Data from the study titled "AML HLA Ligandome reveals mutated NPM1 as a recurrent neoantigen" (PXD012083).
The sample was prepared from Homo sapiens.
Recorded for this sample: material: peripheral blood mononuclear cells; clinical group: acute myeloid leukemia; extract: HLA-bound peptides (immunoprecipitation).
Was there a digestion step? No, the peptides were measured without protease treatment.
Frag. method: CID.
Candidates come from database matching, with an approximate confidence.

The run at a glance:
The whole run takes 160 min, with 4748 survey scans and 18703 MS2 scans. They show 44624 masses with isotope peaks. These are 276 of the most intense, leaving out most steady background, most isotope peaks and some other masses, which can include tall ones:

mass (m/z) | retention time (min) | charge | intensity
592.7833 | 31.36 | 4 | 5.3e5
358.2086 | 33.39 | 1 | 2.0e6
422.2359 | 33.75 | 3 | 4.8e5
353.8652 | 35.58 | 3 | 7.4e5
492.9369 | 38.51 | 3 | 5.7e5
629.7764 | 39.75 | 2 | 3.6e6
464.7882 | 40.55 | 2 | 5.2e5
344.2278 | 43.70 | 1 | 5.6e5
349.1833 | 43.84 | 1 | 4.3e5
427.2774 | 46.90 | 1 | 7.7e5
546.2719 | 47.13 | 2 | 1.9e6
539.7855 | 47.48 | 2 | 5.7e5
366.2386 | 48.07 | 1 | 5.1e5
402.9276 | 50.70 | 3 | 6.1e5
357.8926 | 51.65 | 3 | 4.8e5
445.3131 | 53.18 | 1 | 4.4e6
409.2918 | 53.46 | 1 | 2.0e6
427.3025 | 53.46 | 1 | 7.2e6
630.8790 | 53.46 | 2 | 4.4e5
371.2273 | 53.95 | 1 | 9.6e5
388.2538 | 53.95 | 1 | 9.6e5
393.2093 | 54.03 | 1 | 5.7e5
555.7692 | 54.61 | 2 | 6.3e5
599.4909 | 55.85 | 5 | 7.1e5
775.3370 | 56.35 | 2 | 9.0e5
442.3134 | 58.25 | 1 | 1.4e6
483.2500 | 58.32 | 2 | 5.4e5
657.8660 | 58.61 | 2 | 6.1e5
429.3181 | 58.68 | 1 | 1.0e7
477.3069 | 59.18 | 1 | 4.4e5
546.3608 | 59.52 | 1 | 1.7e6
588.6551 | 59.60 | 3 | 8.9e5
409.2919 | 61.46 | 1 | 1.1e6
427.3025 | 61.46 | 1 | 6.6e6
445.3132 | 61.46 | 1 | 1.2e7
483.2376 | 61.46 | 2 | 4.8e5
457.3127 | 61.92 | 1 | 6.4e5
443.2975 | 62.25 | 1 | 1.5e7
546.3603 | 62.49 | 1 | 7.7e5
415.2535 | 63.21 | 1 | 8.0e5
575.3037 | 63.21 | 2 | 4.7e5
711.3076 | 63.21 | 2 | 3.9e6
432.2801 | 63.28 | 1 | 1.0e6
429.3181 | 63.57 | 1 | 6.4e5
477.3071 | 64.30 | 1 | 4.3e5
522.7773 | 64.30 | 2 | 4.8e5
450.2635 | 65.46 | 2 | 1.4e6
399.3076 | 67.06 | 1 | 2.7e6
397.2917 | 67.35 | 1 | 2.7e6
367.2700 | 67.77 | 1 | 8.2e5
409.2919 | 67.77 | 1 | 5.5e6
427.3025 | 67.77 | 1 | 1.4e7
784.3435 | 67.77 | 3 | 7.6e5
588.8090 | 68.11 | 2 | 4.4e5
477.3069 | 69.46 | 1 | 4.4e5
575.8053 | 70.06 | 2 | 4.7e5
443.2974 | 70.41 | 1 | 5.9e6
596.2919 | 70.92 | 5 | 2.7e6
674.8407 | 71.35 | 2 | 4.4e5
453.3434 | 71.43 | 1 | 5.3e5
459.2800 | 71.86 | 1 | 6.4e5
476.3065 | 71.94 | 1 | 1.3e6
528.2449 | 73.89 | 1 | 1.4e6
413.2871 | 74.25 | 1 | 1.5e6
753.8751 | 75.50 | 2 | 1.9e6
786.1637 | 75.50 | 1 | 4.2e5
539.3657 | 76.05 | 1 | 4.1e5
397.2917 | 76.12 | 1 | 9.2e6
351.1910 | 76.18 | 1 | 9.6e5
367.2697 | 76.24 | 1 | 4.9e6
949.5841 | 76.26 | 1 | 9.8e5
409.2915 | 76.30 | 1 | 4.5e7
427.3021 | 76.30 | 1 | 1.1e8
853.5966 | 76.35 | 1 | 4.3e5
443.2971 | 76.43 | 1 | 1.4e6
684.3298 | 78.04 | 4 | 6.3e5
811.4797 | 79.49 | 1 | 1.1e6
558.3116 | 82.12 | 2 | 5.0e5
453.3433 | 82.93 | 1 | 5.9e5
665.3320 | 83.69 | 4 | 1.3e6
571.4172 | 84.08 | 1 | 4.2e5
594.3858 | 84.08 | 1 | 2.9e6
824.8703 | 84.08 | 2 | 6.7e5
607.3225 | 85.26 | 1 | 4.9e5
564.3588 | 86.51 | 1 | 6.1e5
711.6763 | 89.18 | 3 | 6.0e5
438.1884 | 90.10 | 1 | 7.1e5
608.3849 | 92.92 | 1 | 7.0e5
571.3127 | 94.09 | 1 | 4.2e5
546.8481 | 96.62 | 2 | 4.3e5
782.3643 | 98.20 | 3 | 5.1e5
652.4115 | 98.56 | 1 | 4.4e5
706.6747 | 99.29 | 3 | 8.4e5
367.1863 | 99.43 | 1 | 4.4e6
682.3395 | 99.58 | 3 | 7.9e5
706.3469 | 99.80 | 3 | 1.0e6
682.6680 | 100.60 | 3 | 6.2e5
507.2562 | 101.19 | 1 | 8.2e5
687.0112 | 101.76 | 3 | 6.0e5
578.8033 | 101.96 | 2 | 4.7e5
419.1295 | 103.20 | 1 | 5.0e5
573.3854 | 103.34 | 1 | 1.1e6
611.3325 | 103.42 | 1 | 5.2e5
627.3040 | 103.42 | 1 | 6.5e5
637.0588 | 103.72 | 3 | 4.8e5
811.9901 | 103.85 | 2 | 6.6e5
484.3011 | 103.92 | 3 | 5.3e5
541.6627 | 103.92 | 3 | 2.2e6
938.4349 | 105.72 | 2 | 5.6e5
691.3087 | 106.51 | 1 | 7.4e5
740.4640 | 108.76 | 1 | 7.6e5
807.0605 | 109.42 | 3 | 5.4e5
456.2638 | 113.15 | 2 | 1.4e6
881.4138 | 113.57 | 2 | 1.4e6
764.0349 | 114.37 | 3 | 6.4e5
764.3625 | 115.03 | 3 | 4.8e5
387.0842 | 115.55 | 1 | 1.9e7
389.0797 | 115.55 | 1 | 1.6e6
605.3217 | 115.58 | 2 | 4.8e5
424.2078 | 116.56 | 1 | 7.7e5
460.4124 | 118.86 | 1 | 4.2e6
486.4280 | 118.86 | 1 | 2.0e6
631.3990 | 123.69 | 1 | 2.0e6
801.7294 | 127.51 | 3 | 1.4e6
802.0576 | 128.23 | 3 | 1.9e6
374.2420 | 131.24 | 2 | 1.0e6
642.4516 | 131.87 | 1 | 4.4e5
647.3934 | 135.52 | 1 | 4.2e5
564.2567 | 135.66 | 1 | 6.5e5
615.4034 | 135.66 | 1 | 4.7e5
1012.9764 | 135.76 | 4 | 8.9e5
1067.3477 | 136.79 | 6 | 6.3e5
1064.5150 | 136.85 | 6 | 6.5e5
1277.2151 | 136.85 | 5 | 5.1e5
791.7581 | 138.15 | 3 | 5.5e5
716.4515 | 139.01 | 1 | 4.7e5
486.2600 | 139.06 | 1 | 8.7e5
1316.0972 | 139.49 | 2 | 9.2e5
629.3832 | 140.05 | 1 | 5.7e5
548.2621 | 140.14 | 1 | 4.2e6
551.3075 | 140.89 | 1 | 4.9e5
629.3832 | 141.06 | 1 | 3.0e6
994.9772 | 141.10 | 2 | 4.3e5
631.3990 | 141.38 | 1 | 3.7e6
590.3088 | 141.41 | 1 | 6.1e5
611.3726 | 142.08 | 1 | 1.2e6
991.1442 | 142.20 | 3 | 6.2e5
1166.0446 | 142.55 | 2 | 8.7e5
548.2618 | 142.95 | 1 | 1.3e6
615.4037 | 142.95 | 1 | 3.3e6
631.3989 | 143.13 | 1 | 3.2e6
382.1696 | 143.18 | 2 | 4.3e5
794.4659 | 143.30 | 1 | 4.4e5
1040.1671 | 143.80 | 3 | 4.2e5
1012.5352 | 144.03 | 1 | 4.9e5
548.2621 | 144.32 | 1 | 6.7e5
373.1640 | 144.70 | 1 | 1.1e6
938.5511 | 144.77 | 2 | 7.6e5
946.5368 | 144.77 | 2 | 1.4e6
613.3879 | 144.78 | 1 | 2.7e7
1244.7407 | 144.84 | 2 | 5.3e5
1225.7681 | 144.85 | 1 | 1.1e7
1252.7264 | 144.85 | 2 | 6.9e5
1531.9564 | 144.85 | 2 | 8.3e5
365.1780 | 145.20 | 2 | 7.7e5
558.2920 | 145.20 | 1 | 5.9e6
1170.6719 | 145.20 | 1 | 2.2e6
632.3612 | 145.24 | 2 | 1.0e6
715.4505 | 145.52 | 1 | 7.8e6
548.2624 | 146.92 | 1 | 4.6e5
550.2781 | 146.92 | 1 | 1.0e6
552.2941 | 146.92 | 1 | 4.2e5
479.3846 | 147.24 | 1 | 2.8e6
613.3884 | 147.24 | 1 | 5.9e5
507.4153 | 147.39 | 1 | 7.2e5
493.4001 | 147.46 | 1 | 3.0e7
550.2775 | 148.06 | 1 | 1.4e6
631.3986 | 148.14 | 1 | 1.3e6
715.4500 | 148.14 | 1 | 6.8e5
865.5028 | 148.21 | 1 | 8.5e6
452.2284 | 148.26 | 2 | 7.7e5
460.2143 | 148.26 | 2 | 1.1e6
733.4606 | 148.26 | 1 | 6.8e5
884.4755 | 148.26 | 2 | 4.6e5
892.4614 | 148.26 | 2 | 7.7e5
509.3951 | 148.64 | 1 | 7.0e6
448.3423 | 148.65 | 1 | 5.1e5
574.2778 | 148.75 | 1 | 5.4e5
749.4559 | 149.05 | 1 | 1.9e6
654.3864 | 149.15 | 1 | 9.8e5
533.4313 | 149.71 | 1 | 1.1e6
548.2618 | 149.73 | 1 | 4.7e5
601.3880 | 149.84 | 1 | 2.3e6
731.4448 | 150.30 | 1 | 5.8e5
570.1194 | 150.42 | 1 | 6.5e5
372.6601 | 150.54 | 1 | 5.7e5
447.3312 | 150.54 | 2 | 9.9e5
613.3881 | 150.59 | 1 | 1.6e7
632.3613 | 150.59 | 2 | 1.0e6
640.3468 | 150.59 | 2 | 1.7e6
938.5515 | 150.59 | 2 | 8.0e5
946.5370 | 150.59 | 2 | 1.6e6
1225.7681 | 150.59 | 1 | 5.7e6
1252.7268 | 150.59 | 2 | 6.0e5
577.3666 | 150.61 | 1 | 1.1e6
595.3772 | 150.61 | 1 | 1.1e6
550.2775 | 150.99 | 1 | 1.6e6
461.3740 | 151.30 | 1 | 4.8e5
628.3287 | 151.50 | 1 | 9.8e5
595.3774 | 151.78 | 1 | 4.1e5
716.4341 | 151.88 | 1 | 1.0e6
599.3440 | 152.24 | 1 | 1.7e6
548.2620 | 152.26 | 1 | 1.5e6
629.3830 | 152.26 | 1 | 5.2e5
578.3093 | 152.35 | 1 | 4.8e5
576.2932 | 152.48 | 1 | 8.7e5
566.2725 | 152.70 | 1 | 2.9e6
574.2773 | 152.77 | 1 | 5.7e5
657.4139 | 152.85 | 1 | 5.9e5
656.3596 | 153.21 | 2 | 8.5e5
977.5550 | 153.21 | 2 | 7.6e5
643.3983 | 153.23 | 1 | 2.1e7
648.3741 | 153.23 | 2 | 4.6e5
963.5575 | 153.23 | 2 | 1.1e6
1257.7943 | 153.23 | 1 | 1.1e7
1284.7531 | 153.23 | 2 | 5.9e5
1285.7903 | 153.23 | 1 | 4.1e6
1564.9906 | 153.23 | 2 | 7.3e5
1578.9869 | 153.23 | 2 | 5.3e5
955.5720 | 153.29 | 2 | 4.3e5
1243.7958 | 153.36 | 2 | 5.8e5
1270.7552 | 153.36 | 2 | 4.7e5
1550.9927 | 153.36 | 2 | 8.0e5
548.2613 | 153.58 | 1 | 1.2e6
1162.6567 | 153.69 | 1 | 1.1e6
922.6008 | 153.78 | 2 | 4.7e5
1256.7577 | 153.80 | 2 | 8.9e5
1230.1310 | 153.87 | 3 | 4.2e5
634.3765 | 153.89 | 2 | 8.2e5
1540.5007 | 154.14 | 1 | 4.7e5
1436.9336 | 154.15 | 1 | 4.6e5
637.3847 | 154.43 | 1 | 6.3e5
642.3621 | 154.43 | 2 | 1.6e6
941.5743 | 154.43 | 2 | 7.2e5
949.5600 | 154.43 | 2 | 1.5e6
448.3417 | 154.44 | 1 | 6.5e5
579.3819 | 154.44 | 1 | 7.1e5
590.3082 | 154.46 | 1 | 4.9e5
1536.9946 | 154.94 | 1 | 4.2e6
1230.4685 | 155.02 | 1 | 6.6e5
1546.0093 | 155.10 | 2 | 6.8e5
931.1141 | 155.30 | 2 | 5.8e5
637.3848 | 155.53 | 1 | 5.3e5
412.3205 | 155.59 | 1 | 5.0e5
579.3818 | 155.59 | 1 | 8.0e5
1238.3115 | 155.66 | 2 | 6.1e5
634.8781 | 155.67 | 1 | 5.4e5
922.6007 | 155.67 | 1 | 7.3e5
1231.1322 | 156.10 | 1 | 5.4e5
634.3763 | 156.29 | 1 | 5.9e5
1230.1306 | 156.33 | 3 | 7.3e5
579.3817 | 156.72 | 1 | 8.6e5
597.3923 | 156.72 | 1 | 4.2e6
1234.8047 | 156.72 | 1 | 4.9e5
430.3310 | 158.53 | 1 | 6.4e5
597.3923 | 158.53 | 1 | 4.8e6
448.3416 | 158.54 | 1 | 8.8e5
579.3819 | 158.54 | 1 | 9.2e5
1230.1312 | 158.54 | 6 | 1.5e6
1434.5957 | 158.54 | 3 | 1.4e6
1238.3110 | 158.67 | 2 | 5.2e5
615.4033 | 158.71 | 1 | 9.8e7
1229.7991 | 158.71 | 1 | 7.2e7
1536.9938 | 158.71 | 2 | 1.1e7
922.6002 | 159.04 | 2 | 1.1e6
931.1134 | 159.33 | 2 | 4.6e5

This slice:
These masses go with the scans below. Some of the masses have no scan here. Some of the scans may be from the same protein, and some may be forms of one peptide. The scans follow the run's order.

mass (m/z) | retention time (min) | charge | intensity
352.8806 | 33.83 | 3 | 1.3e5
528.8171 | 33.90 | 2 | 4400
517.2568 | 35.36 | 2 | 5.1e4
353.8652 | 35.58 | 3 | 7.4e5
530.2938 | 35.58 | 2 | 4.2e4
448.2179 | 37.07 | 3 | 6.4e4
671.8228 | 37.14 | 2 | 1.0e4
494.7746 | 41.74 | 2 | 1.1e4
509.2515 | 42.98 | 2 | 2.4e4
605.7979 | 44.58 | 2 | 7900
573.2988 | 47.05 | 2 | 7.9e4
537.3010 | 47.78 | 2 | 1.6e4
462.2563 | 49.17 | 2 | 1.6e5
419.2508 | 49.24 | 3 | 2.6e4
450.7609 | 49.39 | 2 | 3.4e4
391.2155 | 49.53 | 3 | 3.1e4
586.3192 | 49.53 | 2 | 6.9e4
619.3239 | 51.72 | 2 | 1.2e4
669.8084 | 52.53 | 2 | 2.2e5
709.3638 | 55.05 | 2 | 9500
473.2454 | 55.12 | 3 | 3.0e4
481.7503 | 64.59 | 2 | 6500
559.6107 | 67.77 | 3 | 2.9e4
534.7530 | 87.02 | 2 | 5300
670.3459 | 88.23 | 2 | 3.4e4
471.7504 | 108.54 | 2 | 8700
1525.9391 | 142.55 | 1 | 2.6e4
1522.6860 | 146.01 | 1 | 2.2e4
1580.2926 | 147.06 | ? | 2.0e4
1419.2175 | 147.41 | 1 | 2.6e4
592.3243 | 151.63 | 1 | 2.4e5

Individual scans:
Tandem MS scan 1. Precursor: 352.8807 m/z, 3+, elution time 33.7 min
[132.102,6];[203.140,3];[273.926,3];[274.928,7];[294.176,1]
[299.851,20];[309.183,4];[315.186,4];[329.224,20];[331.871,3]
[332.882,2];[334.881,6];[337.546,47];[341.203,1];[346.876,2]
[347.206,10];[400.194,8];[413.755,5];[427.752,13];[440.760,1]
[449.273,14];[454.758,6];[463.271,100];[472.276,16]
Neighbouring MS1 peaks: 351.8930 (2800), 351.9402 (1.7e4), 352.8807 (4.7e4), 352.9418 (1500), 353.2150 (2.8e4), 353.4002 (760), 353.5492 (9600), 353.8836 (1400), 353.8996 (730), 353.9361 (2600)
Marked peaks: 463.271 b8++, 329.224 y6++, 427.752 b7++, 347.206 prec-NH3+++, 400.194 b3, 132.102 y1, 454.758 b8-NH3++, 203.140 y2, 346.876 prec-H2O+++
Best match: NREKRGLAL (confidence 90%)

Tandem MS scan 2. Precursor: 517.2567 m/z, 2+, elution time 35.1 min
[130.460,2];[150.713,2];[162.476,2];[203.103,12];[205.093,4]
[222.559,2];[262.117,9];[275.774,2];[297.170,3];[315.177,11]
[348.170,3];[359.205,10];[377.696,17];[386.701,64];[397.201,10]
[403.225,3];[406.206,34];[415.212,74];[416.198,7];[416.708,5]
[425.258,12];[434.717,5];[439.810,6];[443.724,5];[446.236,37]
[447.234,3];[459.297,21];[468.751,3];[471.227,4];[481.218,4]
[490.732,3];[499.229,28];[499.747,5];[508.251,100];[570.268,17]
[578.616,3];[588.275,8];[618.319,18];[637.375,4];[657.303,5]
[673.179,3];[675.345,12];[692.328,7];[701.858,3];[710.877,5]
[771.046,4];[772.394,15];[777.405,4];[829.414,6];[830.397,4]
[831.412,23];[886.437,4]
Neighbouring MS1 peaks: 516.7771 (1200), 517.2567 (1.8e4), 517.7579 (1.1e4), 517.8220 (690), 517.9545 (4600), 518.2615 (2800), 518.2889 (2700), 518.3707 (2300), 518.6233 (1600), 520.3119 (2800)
Marked peaks: 508.251 prec-H2O++, 415.212 y9++, 386.701 y8++, 446.236 y4, 406.206 y9-H2O++, 499.229 b6-H2O, 831.412 b9, 618.319 y6, 377.696 y8-H2O++, 570.268 b7-H2O, 772.394 y8, 203.103 y2, 675.345 y7, 315.177 int ASR, 359.205 y3, 262.117 b3, 588.275 b7, 416.198 b5, 829.414 y9, 443.724 y10++, 434.717 y10-H2O++, 657.303 b8-H2O, 205.093 b2, 886.437 y10, 297.170 int ASR-H2O
Best match: FGGPGTASRPS (confidence 99%)

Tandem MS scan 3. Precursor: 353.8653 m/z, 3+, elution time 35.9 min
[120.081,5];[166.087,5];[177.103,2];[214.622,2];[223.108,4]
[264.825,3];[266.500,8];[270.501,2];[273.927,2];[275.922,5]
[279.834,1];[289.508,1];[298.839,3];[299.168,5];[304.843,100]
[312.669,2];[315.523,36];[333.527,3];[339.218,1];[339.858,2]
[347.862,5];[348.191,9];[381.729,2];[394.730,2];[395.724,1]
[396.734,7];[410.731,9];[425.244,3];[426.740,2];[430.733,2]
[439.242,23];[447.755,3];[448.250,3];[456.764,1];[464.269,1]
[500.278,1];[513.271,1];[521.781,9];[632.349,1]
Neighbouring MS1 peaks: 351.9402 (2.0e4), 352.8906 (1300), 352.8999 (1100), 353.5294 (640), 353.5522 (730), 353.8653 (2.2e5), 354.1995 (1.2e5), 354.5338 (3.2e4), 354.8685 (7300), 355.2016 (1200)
Marked peaks: 315.523 y8+++, 439.242 b8-NH3++, 348.191 prec-NH3+++, 410.731 b7-NH3++, 120.081 immonium F, 166.087 y1, 347.862 prec-H2O+++, 223.108 y2, 447.755 b8++, 312.669 b5-NH3++, 394.730 y7++, 214.622 b3++, 464.269 y8-NH3++, 632.349 y6
Best match: DRRGRPVGF (confidence 98%)

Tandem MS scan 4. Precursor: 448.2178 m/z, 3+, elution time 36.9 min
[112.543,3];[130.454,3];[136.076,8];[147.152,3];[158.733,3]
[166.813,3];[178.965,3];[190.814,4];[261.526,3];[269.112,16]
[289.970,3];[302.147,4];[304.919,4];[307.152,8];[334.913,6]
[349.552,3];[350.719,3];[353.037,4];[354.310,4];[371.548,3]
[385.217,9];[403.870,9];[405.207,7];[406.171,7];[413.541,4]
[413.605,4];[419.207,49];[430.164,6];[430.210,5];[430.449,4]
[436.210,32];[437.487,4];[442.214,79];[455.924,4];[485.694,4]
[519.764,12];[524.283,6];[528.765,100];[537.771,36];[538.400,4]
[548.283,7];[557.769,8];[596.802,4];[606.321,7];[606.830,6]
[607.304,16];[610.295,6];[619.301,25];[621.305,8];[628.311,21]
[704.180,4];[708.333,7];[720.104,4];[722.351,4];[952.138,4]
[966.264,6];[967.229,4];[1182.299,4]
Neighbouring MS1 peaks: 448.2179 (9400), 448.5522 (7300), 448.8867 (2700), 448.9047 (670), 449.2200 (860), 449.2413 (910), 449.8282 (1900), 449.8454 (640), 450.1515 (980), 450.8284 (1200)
Marked peaks: 528.765 b9-H2O++, 442.214 prec-H2O+++, 537.771 b9++, 619.301 b10++, 269.112 y2, 607.304 y10++, 385.217 b3, 621.305 y5, 557.769 y9++, 136.076 immonium Y, 708.333 y6, 548.283 b4, 405.207 y10+++, 406.171 y3, 610.295 b10-H2O++, 722.351 b6, 302.147 y5-H2O++
Best match: [Acetyl]-SVRYSSSKHYS (confidence 99%)

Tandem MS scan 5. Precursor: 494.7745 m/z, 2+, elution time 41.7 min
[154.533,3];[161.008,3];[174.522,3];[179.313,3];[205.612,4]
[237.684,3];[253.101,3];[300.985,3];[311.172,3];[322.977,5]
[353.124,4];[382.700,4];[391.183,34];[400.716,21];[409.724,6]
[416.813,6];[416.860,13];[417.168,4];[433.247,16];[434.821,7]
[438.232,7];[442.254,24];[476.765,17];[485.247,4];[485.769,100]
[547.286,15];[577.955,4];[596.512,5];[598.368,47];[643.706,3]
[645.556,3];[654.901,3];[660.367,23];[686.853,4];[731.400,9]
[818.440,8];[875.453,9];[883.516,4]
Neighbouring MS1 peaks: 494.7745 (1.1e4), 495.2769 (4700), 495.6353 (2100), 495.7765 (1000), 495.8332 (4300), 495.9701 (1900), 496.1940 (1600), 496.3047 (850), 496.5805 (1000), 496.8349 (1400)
Marked peaks: 485.769 prec-H2O++, 598.368 b6, 391.183 y4, 442.254 b9++, 660.367 y6, 400.716 y8-H2O++, 433.247 b9-H2O++, 547.286 y5, 731.400 y7, 875.453 y9, 818.440 y8, 438.232 y9++, 409.724 y8++, 883.516 b9, 311.172 b4-H2O
Best match: LGSALRPSTS (confidence 99%)

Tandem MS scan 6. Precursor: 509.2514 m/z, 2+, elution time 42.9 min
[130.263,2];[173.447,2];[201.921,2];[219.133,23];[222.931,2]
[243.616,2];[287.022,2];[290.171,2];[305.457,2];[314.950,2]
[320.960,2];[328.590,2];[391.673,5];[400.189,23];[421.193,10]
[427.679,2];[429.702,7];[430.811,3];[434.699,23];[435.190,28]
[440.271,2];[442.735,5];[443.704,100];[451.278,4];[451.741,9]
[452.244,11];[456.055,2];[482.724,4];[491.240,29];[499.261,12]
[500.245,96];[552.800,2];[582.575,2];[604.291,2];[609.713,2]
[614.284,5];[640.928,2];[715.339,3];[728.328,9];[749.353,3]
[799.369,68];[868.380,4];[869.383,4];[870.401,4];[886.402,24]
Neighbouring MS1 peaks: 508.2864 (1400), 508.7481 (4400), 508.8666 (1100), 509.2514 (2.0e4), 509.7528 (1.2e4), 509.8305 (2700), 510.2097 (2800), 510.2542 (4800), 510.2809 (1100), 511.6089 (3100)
Marked peaks: 443.704 b8++, 500.245 prec-H2O++, 799.369 b7, 435.190 b8-NH3++, 886.402 b8, 400.189 b3, 219.133 y2, 434.699 b8-H2O++, 499.261 b4, 728.328 b6, 391.673 b7-NH3++, 614.284 b5, 869.383 b8-NH3, 868.380 b8-H2O, 290.171 y3
Best match: RQDVDNASL (confidence 99%)

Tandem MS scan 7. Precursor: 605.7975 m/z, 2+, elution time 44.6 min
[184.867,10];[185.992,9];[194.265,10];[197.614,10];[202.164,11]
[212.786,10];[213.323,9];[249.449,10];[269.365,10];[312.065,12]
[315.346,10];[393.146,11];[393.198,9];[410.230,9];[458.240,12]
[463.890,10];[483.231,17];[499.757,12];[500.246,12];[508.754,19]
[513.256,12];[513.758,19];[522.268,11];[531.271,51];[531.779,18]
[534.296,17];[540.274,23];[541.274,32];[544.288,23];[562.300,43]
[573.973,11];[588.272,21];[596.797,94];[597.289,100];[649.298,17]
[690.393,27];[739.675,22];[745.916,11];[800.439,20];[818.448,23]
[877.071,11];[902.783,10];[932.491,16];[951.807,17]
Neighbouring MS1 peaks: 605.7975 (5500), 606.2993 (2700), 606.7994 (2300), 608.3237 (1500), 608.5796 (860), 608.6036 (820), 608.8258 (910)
Marked peaks: 597.289 prec-NH3++, 596.797 prec-H2O++, 531.271 b8++, 562.300 b4, 541.274 y8++, 690.393 b5, 818.448 b6, 544.288 b4-H2O, 800.439 b6-H2O, 649.298 y5, 932.491 b7, 458.240 b7-NH3++, 500.246 int KQNE, 393.146 y3, 522.268 b8-H2O++
Best match: ERYLKQNEM (confidence 99%)

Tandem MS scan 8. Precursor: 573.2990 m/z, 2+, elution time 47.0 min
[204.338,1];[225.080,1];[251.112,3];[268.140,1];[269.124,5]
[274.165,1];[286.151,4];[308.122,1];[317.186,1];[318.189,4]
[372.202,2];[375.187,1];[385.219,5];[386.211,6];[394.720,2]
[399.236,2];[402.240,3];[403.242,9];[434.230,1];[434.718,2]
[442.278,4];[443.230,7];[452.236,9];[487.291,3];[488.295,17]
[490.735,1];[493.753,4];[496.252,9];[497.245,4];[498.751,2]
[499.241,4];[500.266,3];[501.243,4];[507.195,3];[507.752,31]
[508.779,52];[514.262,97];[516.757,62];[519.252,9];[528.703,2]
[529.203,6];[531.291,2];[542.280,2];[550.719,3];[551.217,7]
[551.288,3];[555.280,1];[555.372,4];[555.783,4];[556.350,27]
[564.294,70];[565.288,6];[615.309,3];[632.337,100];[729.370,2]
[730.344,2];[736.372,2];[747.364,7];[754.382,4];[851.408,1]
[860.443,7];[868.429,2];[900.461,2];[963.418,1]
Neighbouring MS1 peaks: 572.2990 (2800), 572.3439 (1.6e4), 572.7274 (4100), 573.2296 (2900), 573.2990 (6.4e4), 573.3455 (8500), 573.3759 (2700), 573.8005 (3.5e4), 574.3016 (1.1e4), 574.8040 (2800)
Marked peaks: 632.337 y5, 514.262 b4, 564.294 prec-H2O++, 508.779 y8++, 507.752 b8++, 496.252 b4-H2O, 443.230 b7++, 860.443 y7, 747.364 y6, 386.211 b6++, 385.219 int RID, 269.124 b2-NH3, 499.241 b8-NH3++, 286.151 b2, 501.243 int TRNE, 754.382 b6-NH3, 500.266 y8-NH3++, 615.309 b5, 498.751 b8-H2O++, 730.344 y6-NH3, 531.291 y4, 868.429 b7-NH3, 434.718 b7-NH3++, 399.236 b3, 372.202 int TRN, 268.140 b2-H2O, 434.230 b7-H2O++, 375.187 y3
Best match: ERIDTRNEL (confidence 99%)

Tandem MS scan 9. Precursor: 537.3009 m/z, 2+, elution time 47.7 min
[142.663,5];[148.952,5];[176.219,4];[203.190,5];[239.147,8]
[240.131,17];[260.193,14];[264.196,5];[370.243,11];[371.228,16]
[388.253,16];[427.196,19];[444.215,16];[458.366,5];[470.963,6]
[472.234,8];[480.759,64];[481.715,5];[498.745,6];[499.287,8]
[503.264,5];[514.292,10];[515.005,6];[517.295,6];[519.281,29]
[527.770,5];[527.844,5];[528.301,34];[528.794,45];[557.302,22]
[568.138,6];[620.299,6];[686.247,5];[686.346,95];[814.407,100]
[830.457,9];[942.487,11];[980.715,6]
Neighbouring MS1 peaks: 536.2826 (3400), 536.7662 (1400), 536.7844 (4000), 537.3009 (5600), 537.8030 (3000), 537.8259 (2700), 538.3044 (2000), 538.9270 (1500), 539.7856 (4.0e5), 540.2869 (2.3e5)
Marked peaks: 814.407 b7, 686.346 b6, 528.794 prec-NH3++, 528.301 prec-H2O++, 557.302 b5, 427.196 b4-NH3, 444.215 b4, 371.228 y3-NH3, 388.253 y3, 260.193 y2, 370.243 y3-H2O, 942.487 b8, 830.457 y7, 499.287 y4-H2O, 517.295 y4
Best match: SRAELEQKI (confidence 99%)

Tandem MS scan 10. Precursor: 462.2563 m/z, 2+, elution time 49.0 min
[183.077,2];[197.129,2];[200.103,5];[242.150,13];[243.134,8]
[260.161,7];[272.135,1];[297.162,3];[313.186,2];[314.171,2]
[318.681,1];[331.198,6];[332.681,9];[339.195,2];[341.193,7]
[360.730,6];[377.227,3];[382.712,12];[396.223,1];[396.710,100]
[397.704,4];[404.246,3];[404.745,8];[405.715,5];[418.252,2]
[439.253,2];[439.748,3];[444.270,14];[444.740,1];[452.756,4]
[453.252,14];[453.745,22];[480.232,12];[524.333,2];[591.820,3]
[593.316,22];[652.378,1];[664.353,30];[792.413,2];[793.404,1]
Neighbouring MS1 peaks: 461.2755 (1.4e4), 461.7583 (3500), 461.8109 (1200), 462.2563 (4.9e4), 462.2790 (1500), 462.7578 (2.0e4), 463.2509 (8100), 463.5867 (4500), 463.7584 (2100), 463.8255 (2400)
Marked peaks: 396.710 b7++, 664.353 b6, 593.316 b5, 453.745 prec-NH3++, 453.252 prec-H2O++, 242.150 y2-H2O, 480.232 b4, 332.681 b6++, 404.745 y7++, 243.134 y2-NH3, 260.161 y2, 331.198 y3, 200.103 int AQ, 297.162 b5++, 314.171 y3-NH3, 313.186 y3-H2O, 792.413 b7, 652.378 y6, 272.135 b2
Best match: DRAHIAQL (confidence 99%)

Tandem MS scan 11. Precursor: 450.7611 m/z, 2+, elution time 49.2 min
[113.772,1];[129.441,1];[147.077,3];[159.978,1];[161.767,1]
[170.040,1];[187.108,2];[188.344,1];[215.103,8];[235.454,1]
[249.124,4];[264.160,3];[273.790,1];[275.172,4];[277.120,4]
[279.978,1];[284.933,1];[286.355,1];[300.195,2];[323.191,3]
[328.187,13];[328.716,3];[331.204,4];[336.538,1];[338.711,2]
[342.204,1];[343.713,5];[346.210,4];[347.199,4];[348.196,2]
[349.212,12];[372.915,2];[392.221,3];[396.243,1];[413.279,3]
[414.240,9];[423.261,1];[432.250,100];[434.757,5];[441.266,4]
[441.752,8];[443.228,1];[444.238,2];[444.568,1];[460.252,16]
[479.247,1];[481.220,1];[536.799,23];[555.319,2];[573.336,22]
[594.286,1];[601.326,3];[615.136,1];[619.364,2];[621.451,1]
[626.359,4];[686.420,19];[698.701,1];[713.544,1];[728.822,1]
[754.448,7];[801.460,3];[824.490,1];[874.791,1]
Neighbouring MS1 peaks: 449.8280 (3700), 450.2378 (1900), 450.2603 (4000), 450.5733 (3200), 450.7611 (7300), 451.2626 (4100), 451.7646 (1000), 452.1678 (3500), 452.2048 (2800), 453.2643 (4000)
Marked peaks: 573.336 y5, 686.420 y6, 460.252 y4, 328.187 b3, 441.752 prec-H2O++, 215.103 b2, 754.448 b7, 343.713 y6++, 441.266 b4, 626.359 b6, 275.172 y2, 346.210 y3, 413.279 a4, 147.077 y1, 392.221 y7-H2O++, 555.319 b5, 300.195 a3, 187.108 a2, 342.204 int DII, 443.228 y4-NH3, 423.261 b4-H2O
Best match: VDIINAKQ (confidence 99%)

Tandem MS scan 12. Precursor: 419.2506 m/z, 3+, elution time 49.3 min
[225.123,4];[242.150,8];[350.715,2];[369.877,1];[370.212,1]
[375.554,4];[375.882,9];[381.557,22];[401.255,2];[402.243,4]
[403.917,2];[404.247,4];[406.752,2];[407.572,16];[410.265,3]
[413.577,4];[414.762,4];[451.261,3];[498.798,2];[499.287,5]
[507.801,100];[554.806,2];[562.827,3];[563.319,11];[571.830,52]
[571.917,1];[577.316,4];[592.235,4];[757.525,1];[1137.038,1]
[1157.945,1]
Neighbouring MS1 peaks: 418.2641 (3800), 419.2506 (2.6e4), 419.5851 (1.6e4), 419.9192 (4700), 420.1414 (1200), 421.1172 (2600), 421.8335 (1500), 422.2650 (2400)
Marked peaks: 507.801 y7++, 571.830 y8++, 381.557 y8+++, 563.319 y8-NH3++, 242.150 b2, 499.287 y7-NH3++, 414.762 y6++, 225.123 b2-NH3, 413.577 prec-NH3+++, 562.827 b8++, 498.798 b7++, 350.715 y5++
Best match: IQWKRRQQL (confidence 99%)

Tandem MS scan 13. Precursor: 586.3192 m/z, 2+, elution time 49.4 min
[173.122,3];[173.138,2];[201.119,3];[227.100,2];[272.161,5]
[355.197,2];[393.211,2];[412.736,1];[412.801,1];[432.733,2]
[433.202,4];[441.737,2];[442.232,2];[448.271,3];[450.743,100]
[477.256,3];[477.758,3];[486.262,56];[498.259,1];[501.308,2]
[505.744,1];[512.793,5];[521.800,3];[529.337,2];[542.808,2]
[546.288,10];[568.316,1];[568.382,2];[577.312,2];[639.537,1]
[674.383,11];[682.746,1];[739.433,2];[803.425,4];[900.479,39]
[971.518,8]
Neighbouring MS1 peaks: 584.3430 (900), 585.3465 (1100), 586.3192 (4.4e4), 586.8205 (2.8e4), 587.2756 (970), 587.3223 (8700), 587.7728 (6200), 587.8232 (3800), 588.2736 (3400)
Marked peaks: 450.743 y7++, 486.262 y8++, 900.479 y7, 674.383 y5, 546.288 y4, 971.518 y8, 512.793 b9++, 272.161 b3, 803.425 y6, 433.202 y3, 477.758 y8-H2O++ iso1, 448.271 b8++, 477.256 y8-H2O++, 441.737 y7-H2O++, 739.433 b7, 355.197 int PEK, 442.232 y7-NH3++, 577.312 prec-H2O++, 542.808 y9++, 393.211 y6-H2O++, 498.259 b5
Best match: SLAPEKLREE (confidence 99%)

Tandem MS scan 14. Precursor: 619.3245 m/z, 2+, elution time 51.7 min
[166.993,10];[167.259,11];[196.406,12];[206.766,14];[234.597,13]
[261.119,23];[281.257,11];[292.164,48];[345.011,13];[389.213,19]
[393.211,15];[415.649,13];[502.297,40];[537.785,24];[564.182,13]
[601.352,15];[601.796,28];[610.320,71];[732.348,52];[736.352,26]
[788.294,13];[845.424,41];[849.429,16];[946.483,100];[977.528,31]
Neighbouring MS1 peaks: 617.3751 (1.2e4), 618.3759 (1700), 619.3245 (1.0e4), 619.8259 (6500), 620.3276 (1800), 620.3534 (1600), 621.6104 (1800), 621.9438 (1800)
Marked peaks: 946.483 y8, 610.320 prec-H2O++, 732.348 y6, 292.164 b2, 845.424 y7, 502.297 y4, 977.528 b8, 736.352 b6, 537.785 y9++, 261.119 y2, 389.213 y3, 849.429 b7, 393.211 b3
Best match: YKTIDDLKNQ (confidence 99%)

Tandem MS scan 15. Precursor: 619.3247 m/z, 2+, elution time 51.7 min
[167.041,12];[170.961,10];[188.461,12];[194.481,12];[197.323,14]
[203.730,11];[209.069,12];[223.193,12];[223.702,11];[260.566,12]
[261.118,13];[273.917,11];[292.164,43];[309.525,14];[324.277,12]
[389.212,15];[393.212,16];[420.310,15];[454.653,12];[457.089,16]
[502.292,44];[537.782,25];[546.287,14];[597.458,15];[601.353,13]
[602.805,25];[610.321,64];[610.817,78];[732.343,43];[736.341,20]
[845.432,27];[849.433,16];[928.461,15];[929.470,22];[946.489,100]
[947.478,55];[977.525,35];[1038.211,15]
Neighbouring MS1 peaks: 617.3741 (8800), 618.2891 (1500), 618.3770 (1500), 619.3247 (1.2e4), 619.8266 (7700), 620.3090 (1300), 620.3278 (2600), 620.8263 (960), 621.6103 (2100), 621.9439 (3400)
Same precursor as scan 14 and at about the same time. The peaks in common include scan 14's b6, b7, b8, y2, y3, y4, y6 and y7.
Marked peaks: 610.817 prec-H2O++ iso1, 610.321 prec-H2O++, 502.292 y4, 292.164 b2, 732.343 y6, 977.525 b8, 845.432 y7, 736.341 b6, 849.433 b7, 393.212 b3, 389.212 y3, 928.461 y8-H2O, 546.287 b9++, 261.118 y2
Best match: YKTIDDLKNQ (confidence 99%)

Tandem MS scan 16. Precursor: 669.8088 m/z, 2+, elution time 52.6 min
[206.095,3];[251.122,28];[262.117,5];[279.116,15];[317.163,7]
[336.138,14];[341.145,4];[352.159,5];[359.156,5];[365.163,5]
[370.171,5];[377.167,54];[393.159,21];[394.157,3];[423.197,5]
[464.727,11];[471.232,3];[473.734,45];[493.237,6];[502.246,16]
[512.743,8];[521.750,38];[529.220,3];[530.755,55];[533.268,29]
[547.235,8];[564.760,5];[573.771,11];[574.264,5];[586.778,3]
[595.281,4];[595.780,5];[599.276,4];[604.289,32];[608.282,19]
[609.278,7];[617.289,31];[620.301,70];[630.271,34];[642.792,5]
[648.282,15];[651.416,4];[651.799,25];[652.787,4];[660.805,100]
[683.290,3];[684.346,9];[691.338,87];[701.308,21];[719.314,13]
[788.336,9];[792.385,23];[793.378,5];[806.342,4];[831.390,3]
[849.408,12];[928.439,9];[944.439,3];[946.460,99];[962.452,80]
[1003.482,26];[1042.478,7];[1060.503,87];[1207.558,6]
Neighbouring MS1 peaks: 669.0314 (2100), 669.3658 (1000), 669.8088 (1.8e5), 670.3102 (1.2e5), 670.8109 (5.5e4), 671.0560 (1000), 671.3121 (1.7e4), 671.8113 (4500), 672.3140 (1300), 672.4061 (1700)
Marked peaks: 660.805 prec-H2O++, 946.460 y10, 1060.503 y12, 691.338 y7, 962.452 b10, 620.301 y6, 530.755 y12++, 377.167 y4, 473.734 y10++, 630.271 b7-H2O, 604.289 y13++, 617.289 b13++, 533.268 y5, 251.122 a2, 1003.482 y11, 792.385 y8, 701.308 b8-H2O, 393.159 b4, 608.282 b13-H2O++, 502.246 y11++, 279.116 b2, 648.282 b7, 336.138 b3, 719.314 b8, 849.408 y9, 573.771 b12++, 464.727 y10-H2O++, 788.336 b9-H2O, 547.235 b6, 1042.478 b11-NH3, 493.237 y11-H2O++, 595.780 y13-NH3++, 365.163 a4, 262.117 int FGG, 359.156 y4-H2O, 595.281 y13-H2O++, 529.220 b6-H2O, 831.390 y9-H2O, 944.439 b10-H2O
Best match: MFGGPGTASRPSSS (confidence 99%)

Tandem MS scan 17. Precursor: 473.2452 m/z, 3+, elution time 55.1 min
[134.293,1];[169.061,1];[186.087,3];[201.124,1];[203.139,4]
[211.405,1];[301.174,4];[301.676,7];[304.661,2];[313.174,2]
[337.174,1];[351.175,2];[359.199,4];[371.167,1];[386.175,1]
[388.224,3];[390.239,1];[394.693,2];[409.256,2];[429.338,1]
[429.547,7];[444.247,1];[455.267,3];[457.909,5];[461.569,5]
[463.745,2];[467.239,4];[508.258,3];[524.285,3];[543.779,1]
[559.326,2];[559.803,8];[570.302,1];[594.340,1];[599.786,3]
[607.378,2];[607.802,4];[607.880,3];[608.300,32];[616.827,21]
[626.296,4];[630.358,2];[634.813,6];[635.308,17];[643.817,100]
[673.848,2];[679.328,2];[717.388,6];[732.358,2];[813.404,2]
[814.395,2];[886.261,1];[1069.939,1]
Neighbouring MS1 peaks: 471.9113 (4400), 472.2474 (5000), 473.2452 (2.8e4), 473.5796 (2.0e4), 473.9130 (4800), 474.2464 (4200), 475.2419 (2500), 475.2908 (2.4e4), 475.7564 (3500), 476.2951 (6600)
Marked peaks: 643.817 b13++, 608.300 b12++, 616.827 y12++, 635.308 b13-NH3++, 559.803 y11++, 717.388 y7, 634.813 b13-H2O++, 203.139 y2, 359.199 y7++, 467.239 prec-H2O+++, 524.285 y10++, 599.786 b12-NH3++, 186.087 b2, 508.258 b10++, 630.358 y6, 559.326 y5, 351.175 b7++, 673.848 y13++, 394.693 b8++, 570.302 b6, 371.167 b4, 169.061 b2-NH3, 386.175 b8-NH3++, 543.779 b11++
Best match: ANNAKAMSARAEAI (confidence 99%)

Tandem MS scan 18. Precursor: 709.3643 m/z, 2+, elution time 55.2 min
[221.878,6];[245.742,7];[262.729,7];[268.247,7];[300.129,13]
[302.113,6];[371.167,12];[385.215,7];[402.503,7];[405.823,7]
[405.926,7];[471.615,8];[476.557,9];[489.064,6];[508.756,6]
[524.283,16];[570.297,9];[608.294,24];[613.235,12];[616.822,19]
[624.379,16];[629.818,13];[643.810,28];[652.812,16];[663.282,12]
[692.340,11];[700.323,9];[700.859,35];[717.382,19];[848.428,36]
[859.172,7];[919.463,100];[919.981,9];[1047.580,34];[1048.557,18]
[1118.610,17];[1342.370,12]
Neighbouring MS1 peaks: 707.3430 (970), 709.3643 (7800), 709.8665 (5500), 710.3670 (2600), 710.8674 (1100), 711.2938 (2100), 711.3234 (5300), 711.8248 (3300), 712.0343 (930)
The same neutral mass as scan 17, in a different charge state and at about the same time. Recurring here: scan 17's b4, b6, b12++, b13++, y7, y10++ and y12++.
Marked peaks: 919.463 y9, 848.428 y8, 700.859 prec-NH3++, 643.810 b13++, 608.294 b12++, 717.382 y7, 616.822 y12++, 1118.610 y11, 524.283 y10++, 300.129 b3, 371.167 b4, 570.297 b6, 385.215 int NAKA
Best match: ANNAKAMSARAEAI (confidence 99%)

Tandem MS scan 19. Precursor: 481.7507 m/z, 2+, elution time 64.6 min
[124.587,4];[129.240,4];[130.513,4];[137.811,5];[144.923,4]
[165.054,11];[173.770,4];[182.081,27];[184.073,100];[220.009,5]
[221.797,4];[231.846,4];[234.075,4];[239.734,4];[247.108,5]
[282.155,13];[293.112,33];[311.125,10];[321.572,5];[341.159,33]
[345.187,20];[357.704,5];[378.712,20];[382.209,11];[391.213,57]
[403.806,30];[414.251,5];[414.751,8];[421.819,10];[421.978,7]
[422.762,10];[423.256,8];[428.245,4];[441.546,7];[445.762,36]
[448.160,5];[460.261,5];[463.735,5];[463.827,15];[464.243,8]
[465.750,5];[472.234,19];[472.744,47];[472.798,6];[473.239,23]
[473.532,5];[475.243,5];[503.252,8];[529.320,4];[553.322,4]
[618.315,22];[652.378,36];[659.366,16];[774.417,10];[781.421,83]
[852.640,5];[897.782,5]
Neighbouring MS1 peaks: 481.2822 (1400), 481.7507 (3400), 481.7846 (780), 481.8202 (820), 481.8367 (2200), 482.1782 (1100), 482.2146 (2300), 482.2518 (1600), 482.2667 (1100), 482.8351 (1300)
Marked peaks: 781.421 b7, 391.213 b7++, 472.744 prec-H2O++, 652.378 b6, 293.112 y2-H2O, 182.081 y1, 473.239 prec-NH3++, 618.315 y5, 345.187 b3, 382.209 b7-H2O++, 774.417 y6, 311.125 y2, 503.252 y4-H2O
Best match: TSRPPLEY (confidence 95%)

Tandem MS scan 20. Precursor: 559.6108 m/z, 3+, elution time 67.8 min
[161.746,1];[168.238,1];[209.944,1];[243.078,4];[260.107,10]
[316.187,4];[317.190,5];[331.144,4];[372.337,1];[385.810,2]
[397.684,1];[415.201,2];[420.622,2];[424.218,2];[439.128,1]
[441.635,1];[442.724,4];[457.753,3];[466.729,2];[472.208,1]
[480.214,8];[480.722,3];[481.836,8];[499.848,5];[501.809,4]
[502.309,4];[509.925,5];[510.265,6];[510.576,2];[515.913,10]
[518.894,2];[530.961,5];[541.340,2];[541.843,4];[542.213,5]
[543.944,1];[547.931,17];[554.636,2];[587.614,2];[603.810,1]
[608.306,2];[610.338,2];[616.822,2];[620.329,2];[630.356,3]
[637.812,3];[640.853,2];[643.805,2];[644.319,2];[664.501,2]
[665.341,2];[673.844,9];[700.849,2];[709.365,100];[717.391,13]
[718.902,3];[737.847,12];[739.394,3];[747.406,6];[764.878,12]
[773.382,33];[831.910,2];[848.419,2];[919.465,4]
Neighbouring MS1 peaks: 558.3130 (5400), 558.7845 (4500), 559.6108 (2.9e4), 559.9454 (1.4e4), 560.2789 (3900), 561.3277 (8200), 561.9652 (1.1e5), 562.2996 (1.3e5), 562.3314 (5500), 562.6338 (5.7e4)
Against scan 18, this peptide measures about 259.10 Da heavier. Recurring here: that scan's y7, y8, y9 and y12++. Shifted by that mass, divided by the ion's charge: that scan's b12++ to 737.847 (b14++ here).
Marked peaks: 709.365 y14++, 717.391 y7, 764.878 y15-NH3++, 737.847 b14++, 260.107 b2, 673.844 y13++, 919.465 y9, 331.144 b3, 243.078 b2-NH3, 630.356 y6, 480.722 b9++, 637.812 b12++, 616.822 y12++, 665.341 y13-NH3++, 700.849 y14-NH3++, 848.419 y8, 415.201 b8++, 608.306 y12-NH3++, 472.208 b9-NH3++
Best match: MQANNAKAMSARAEAI (confidence 99%)

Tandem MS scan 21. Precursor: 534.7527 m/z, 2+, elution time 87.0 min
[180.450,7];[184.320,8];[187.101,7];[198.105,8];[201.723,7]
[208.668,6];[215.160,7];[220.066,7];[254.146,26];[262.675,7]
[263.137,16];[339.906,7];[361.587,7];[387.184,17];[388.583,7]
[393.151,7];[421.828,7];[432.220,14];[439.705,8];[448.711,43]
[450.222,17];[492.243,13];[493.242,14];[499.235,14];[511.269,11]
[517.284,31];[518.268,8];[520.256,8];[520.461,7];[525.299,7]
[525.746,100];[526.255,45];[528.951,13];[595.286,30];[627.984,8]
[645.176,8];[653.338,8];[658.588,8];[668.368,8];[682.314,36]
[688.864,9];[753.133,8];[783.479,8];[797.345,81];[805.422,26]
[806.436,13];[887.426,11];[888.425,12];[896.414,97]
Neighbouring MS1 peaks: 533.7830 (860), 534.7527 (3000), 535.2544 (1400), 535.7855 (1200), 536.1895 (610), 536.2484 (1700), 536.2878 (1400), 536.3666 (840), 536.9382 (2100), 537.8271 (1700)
Marked peaks: 525.746 prec-H2O++, 896.414 y7, 797.345 y6, 448.711 y7++, 682.314 y5, 595.286 y4, 254.146 b3-H2O, 387.184 b4, 499.235 y8++, 432.220 y3, 888.425 b8 iso1, 887.426 b8, 439.705 y7-H2O++
Best match: ATVDSYHLY (confidence 99%)

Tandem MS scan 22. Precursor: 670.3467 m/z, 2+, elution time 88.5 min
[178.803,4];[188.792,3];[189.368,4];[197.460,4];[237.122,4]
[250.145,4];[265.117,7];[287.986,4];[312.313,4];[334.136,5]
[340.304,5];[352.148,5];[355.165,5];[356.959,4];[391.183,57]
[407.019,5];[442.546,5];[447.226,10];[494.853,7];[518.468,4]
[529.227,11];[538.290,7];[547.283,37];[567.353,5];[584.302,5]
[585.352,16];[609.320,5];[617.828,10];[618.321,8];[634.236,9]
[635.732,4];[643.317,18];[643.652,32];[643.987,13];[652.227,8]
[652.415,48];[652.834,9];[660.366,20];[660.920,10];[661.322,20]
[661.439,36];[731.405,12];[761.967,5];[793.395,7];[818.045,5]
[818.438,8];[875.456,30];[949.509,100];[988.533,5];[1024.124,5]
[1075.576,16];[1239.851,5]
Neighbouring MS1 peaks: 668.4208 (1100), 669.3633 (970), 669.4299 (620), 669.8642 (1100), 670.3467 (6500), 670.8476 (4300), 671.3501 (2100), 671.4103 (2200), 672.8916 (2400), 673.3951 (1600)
Compared with scan 5, this peptide measures about 351.14 Da heavier. Recurring here: that scan's y4, y5, y6, y7, y8 and y9. Shifted by that mass, divided by the ion's charge: that scan's b6 to 949.509 (b9 here), b9++ to 617.828 (b12++ here).
Marked peaks: 949.509 b9, 391.183 y4, 547.283 y5, 875.456 y9, 660.366 y6, 1075.576 y11, 731.405 y7, 617.828 b12++, 447.226 b4-H2O, 818.438 y8, 265.117 b2, 538.290 y11++, 352.148 b3, 988.533 y10, 334.136 b3-H2O, 237.122 a2
Best match: TYSLGSALRPSTS (confidence 99%)

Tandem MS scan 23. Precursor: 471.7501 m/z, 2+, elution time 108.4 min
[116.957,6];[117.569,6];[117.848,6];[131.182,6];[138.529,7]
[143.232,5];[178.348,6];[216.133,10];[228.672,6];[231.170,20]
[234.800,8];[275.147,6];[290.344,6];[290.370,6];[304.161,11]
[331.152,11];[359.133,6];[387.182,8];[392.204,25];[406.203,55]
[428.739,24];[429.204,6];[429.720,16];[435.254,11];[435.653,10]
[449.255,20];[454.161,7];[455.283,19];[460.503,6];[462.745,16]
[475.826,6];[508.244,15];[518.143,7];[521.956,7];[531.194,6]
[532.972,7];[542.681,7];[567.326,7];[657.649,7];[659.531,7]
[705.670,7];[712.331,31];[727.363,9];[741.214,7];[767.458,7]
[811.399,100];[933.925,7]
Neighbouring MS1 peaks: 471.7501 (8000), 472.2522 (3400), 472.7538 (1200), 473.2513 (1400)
Marked peaks: 811.399 b7, 406.203 b7++, 712.331 b6, 231.170 y2, 462.745 prec-H2O++, 508.244 b4, 435.254 y4, 216.133 b2, 727.363 y6
Best match: SKEYGFVL (confidence 85%)

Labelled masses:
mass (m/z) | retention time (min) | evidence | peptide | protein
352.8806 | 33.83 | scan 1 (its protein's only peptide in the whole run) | NREKRGLAL | ARRB2 (or a close relative) (rests on one peptide)
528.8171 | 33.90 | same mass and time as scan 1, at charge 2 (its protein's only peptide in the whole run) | NREKRGLAL | ARRB2 (or a close relative) (rests on one peptide)
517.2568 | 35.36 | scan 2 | FGGPGTASRPS | VIM
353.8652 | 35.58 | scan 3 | DRRGRPVGF | HNRNPK
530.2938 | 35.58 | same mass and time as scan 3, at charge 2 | DRRGRPVGF | HNRNPK
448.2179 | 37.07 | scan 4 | [Acetyl]-SVRYSSSKHYS | KRT10 (or a close relative), a contaminant
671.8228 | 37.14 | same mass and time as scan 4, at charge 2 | [Acetyl]-SVRYSSSKHYS | KRT10 (or a close relative), a contaminant
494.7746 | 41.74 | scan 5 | LGSALRPSTS | VIM
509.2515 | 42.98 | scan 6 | RQDVDNASL | VIM
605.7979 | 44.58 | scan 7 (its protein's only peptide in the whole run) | ERYLKQNEM | TET2 (rests on one peptide)
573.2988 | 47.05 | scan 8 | ERIDTRNEL | HSPA5
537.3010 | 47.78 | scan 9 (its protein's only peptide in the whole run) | SRAELEQKI | FCHSD2 (rests on one peptide)
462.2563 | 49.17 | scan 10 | DRAHIAQL | CLTC (or a close relative)
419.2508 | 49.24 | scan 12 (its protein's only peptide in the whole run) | IQWKRRQQL | STAT5A (or a close relative) (rests on one peptide)
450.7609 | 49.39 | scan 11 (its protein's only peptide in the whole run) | VDIINAKQ | TPI1 (rests on one peptide)
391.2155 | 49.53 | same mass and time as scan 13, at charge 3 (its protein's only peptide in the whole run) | SLAPEKLREE | MBOAT7 (rests on one peptide)
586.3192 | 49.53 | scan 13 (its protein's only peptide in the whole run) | SLAPEKLREE | MBOAT7 (rests on one peptide)
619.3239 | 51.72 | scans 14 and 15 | YKTIDDLKNQ | KRT10 (or a close relative), a contaminant
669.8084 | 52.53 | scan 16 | MFGGPGTASRPSSS | VIM
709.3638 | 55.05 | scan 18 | ANNAKAMSARAEAI | RPL29
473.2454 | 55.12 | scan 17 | ANNAKAMSARAEAI | RPL29
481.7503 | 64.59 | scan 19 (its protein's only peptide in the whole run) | TSRPPLEY | SULT1A1 (or a close relative) (rests on one peptide)
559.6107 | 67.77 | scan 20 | MQANNAKAMSARAEAI | RPL29
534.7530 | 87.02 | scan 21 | ATVDSYHLY | ATF7IP
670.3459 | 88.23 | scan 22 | TYSLGSALRPSTS | VIM
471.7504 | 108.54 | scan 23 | SKEYGFVL | MGST3
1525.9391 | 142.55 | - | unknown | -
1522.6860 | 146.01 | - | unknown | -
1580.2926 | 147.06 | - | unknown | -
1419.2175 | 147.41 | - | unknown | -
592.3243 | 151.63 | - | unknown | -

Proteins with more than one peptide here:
- Scans 2, 5, 6, 16 and 22: 5 peptides of Vimentin (VIM, P08670). These scans cover residues 14-27, 37-49 and 207-215 of its 466 residues.
- Scans 4, 14 and 15: 2 peptides of Keratin, type I cytoskeletal 10 (KRT10, P13645), a common contaminant. These scans cover residues 2-12 and 200-209 of its 584 residues.
- Scans 17, 18 and 20: 2 peptides of Large ribosomal subunit protein eL29 (RPL29, P47914). These scans cover residues 57-72 of its 159 residues.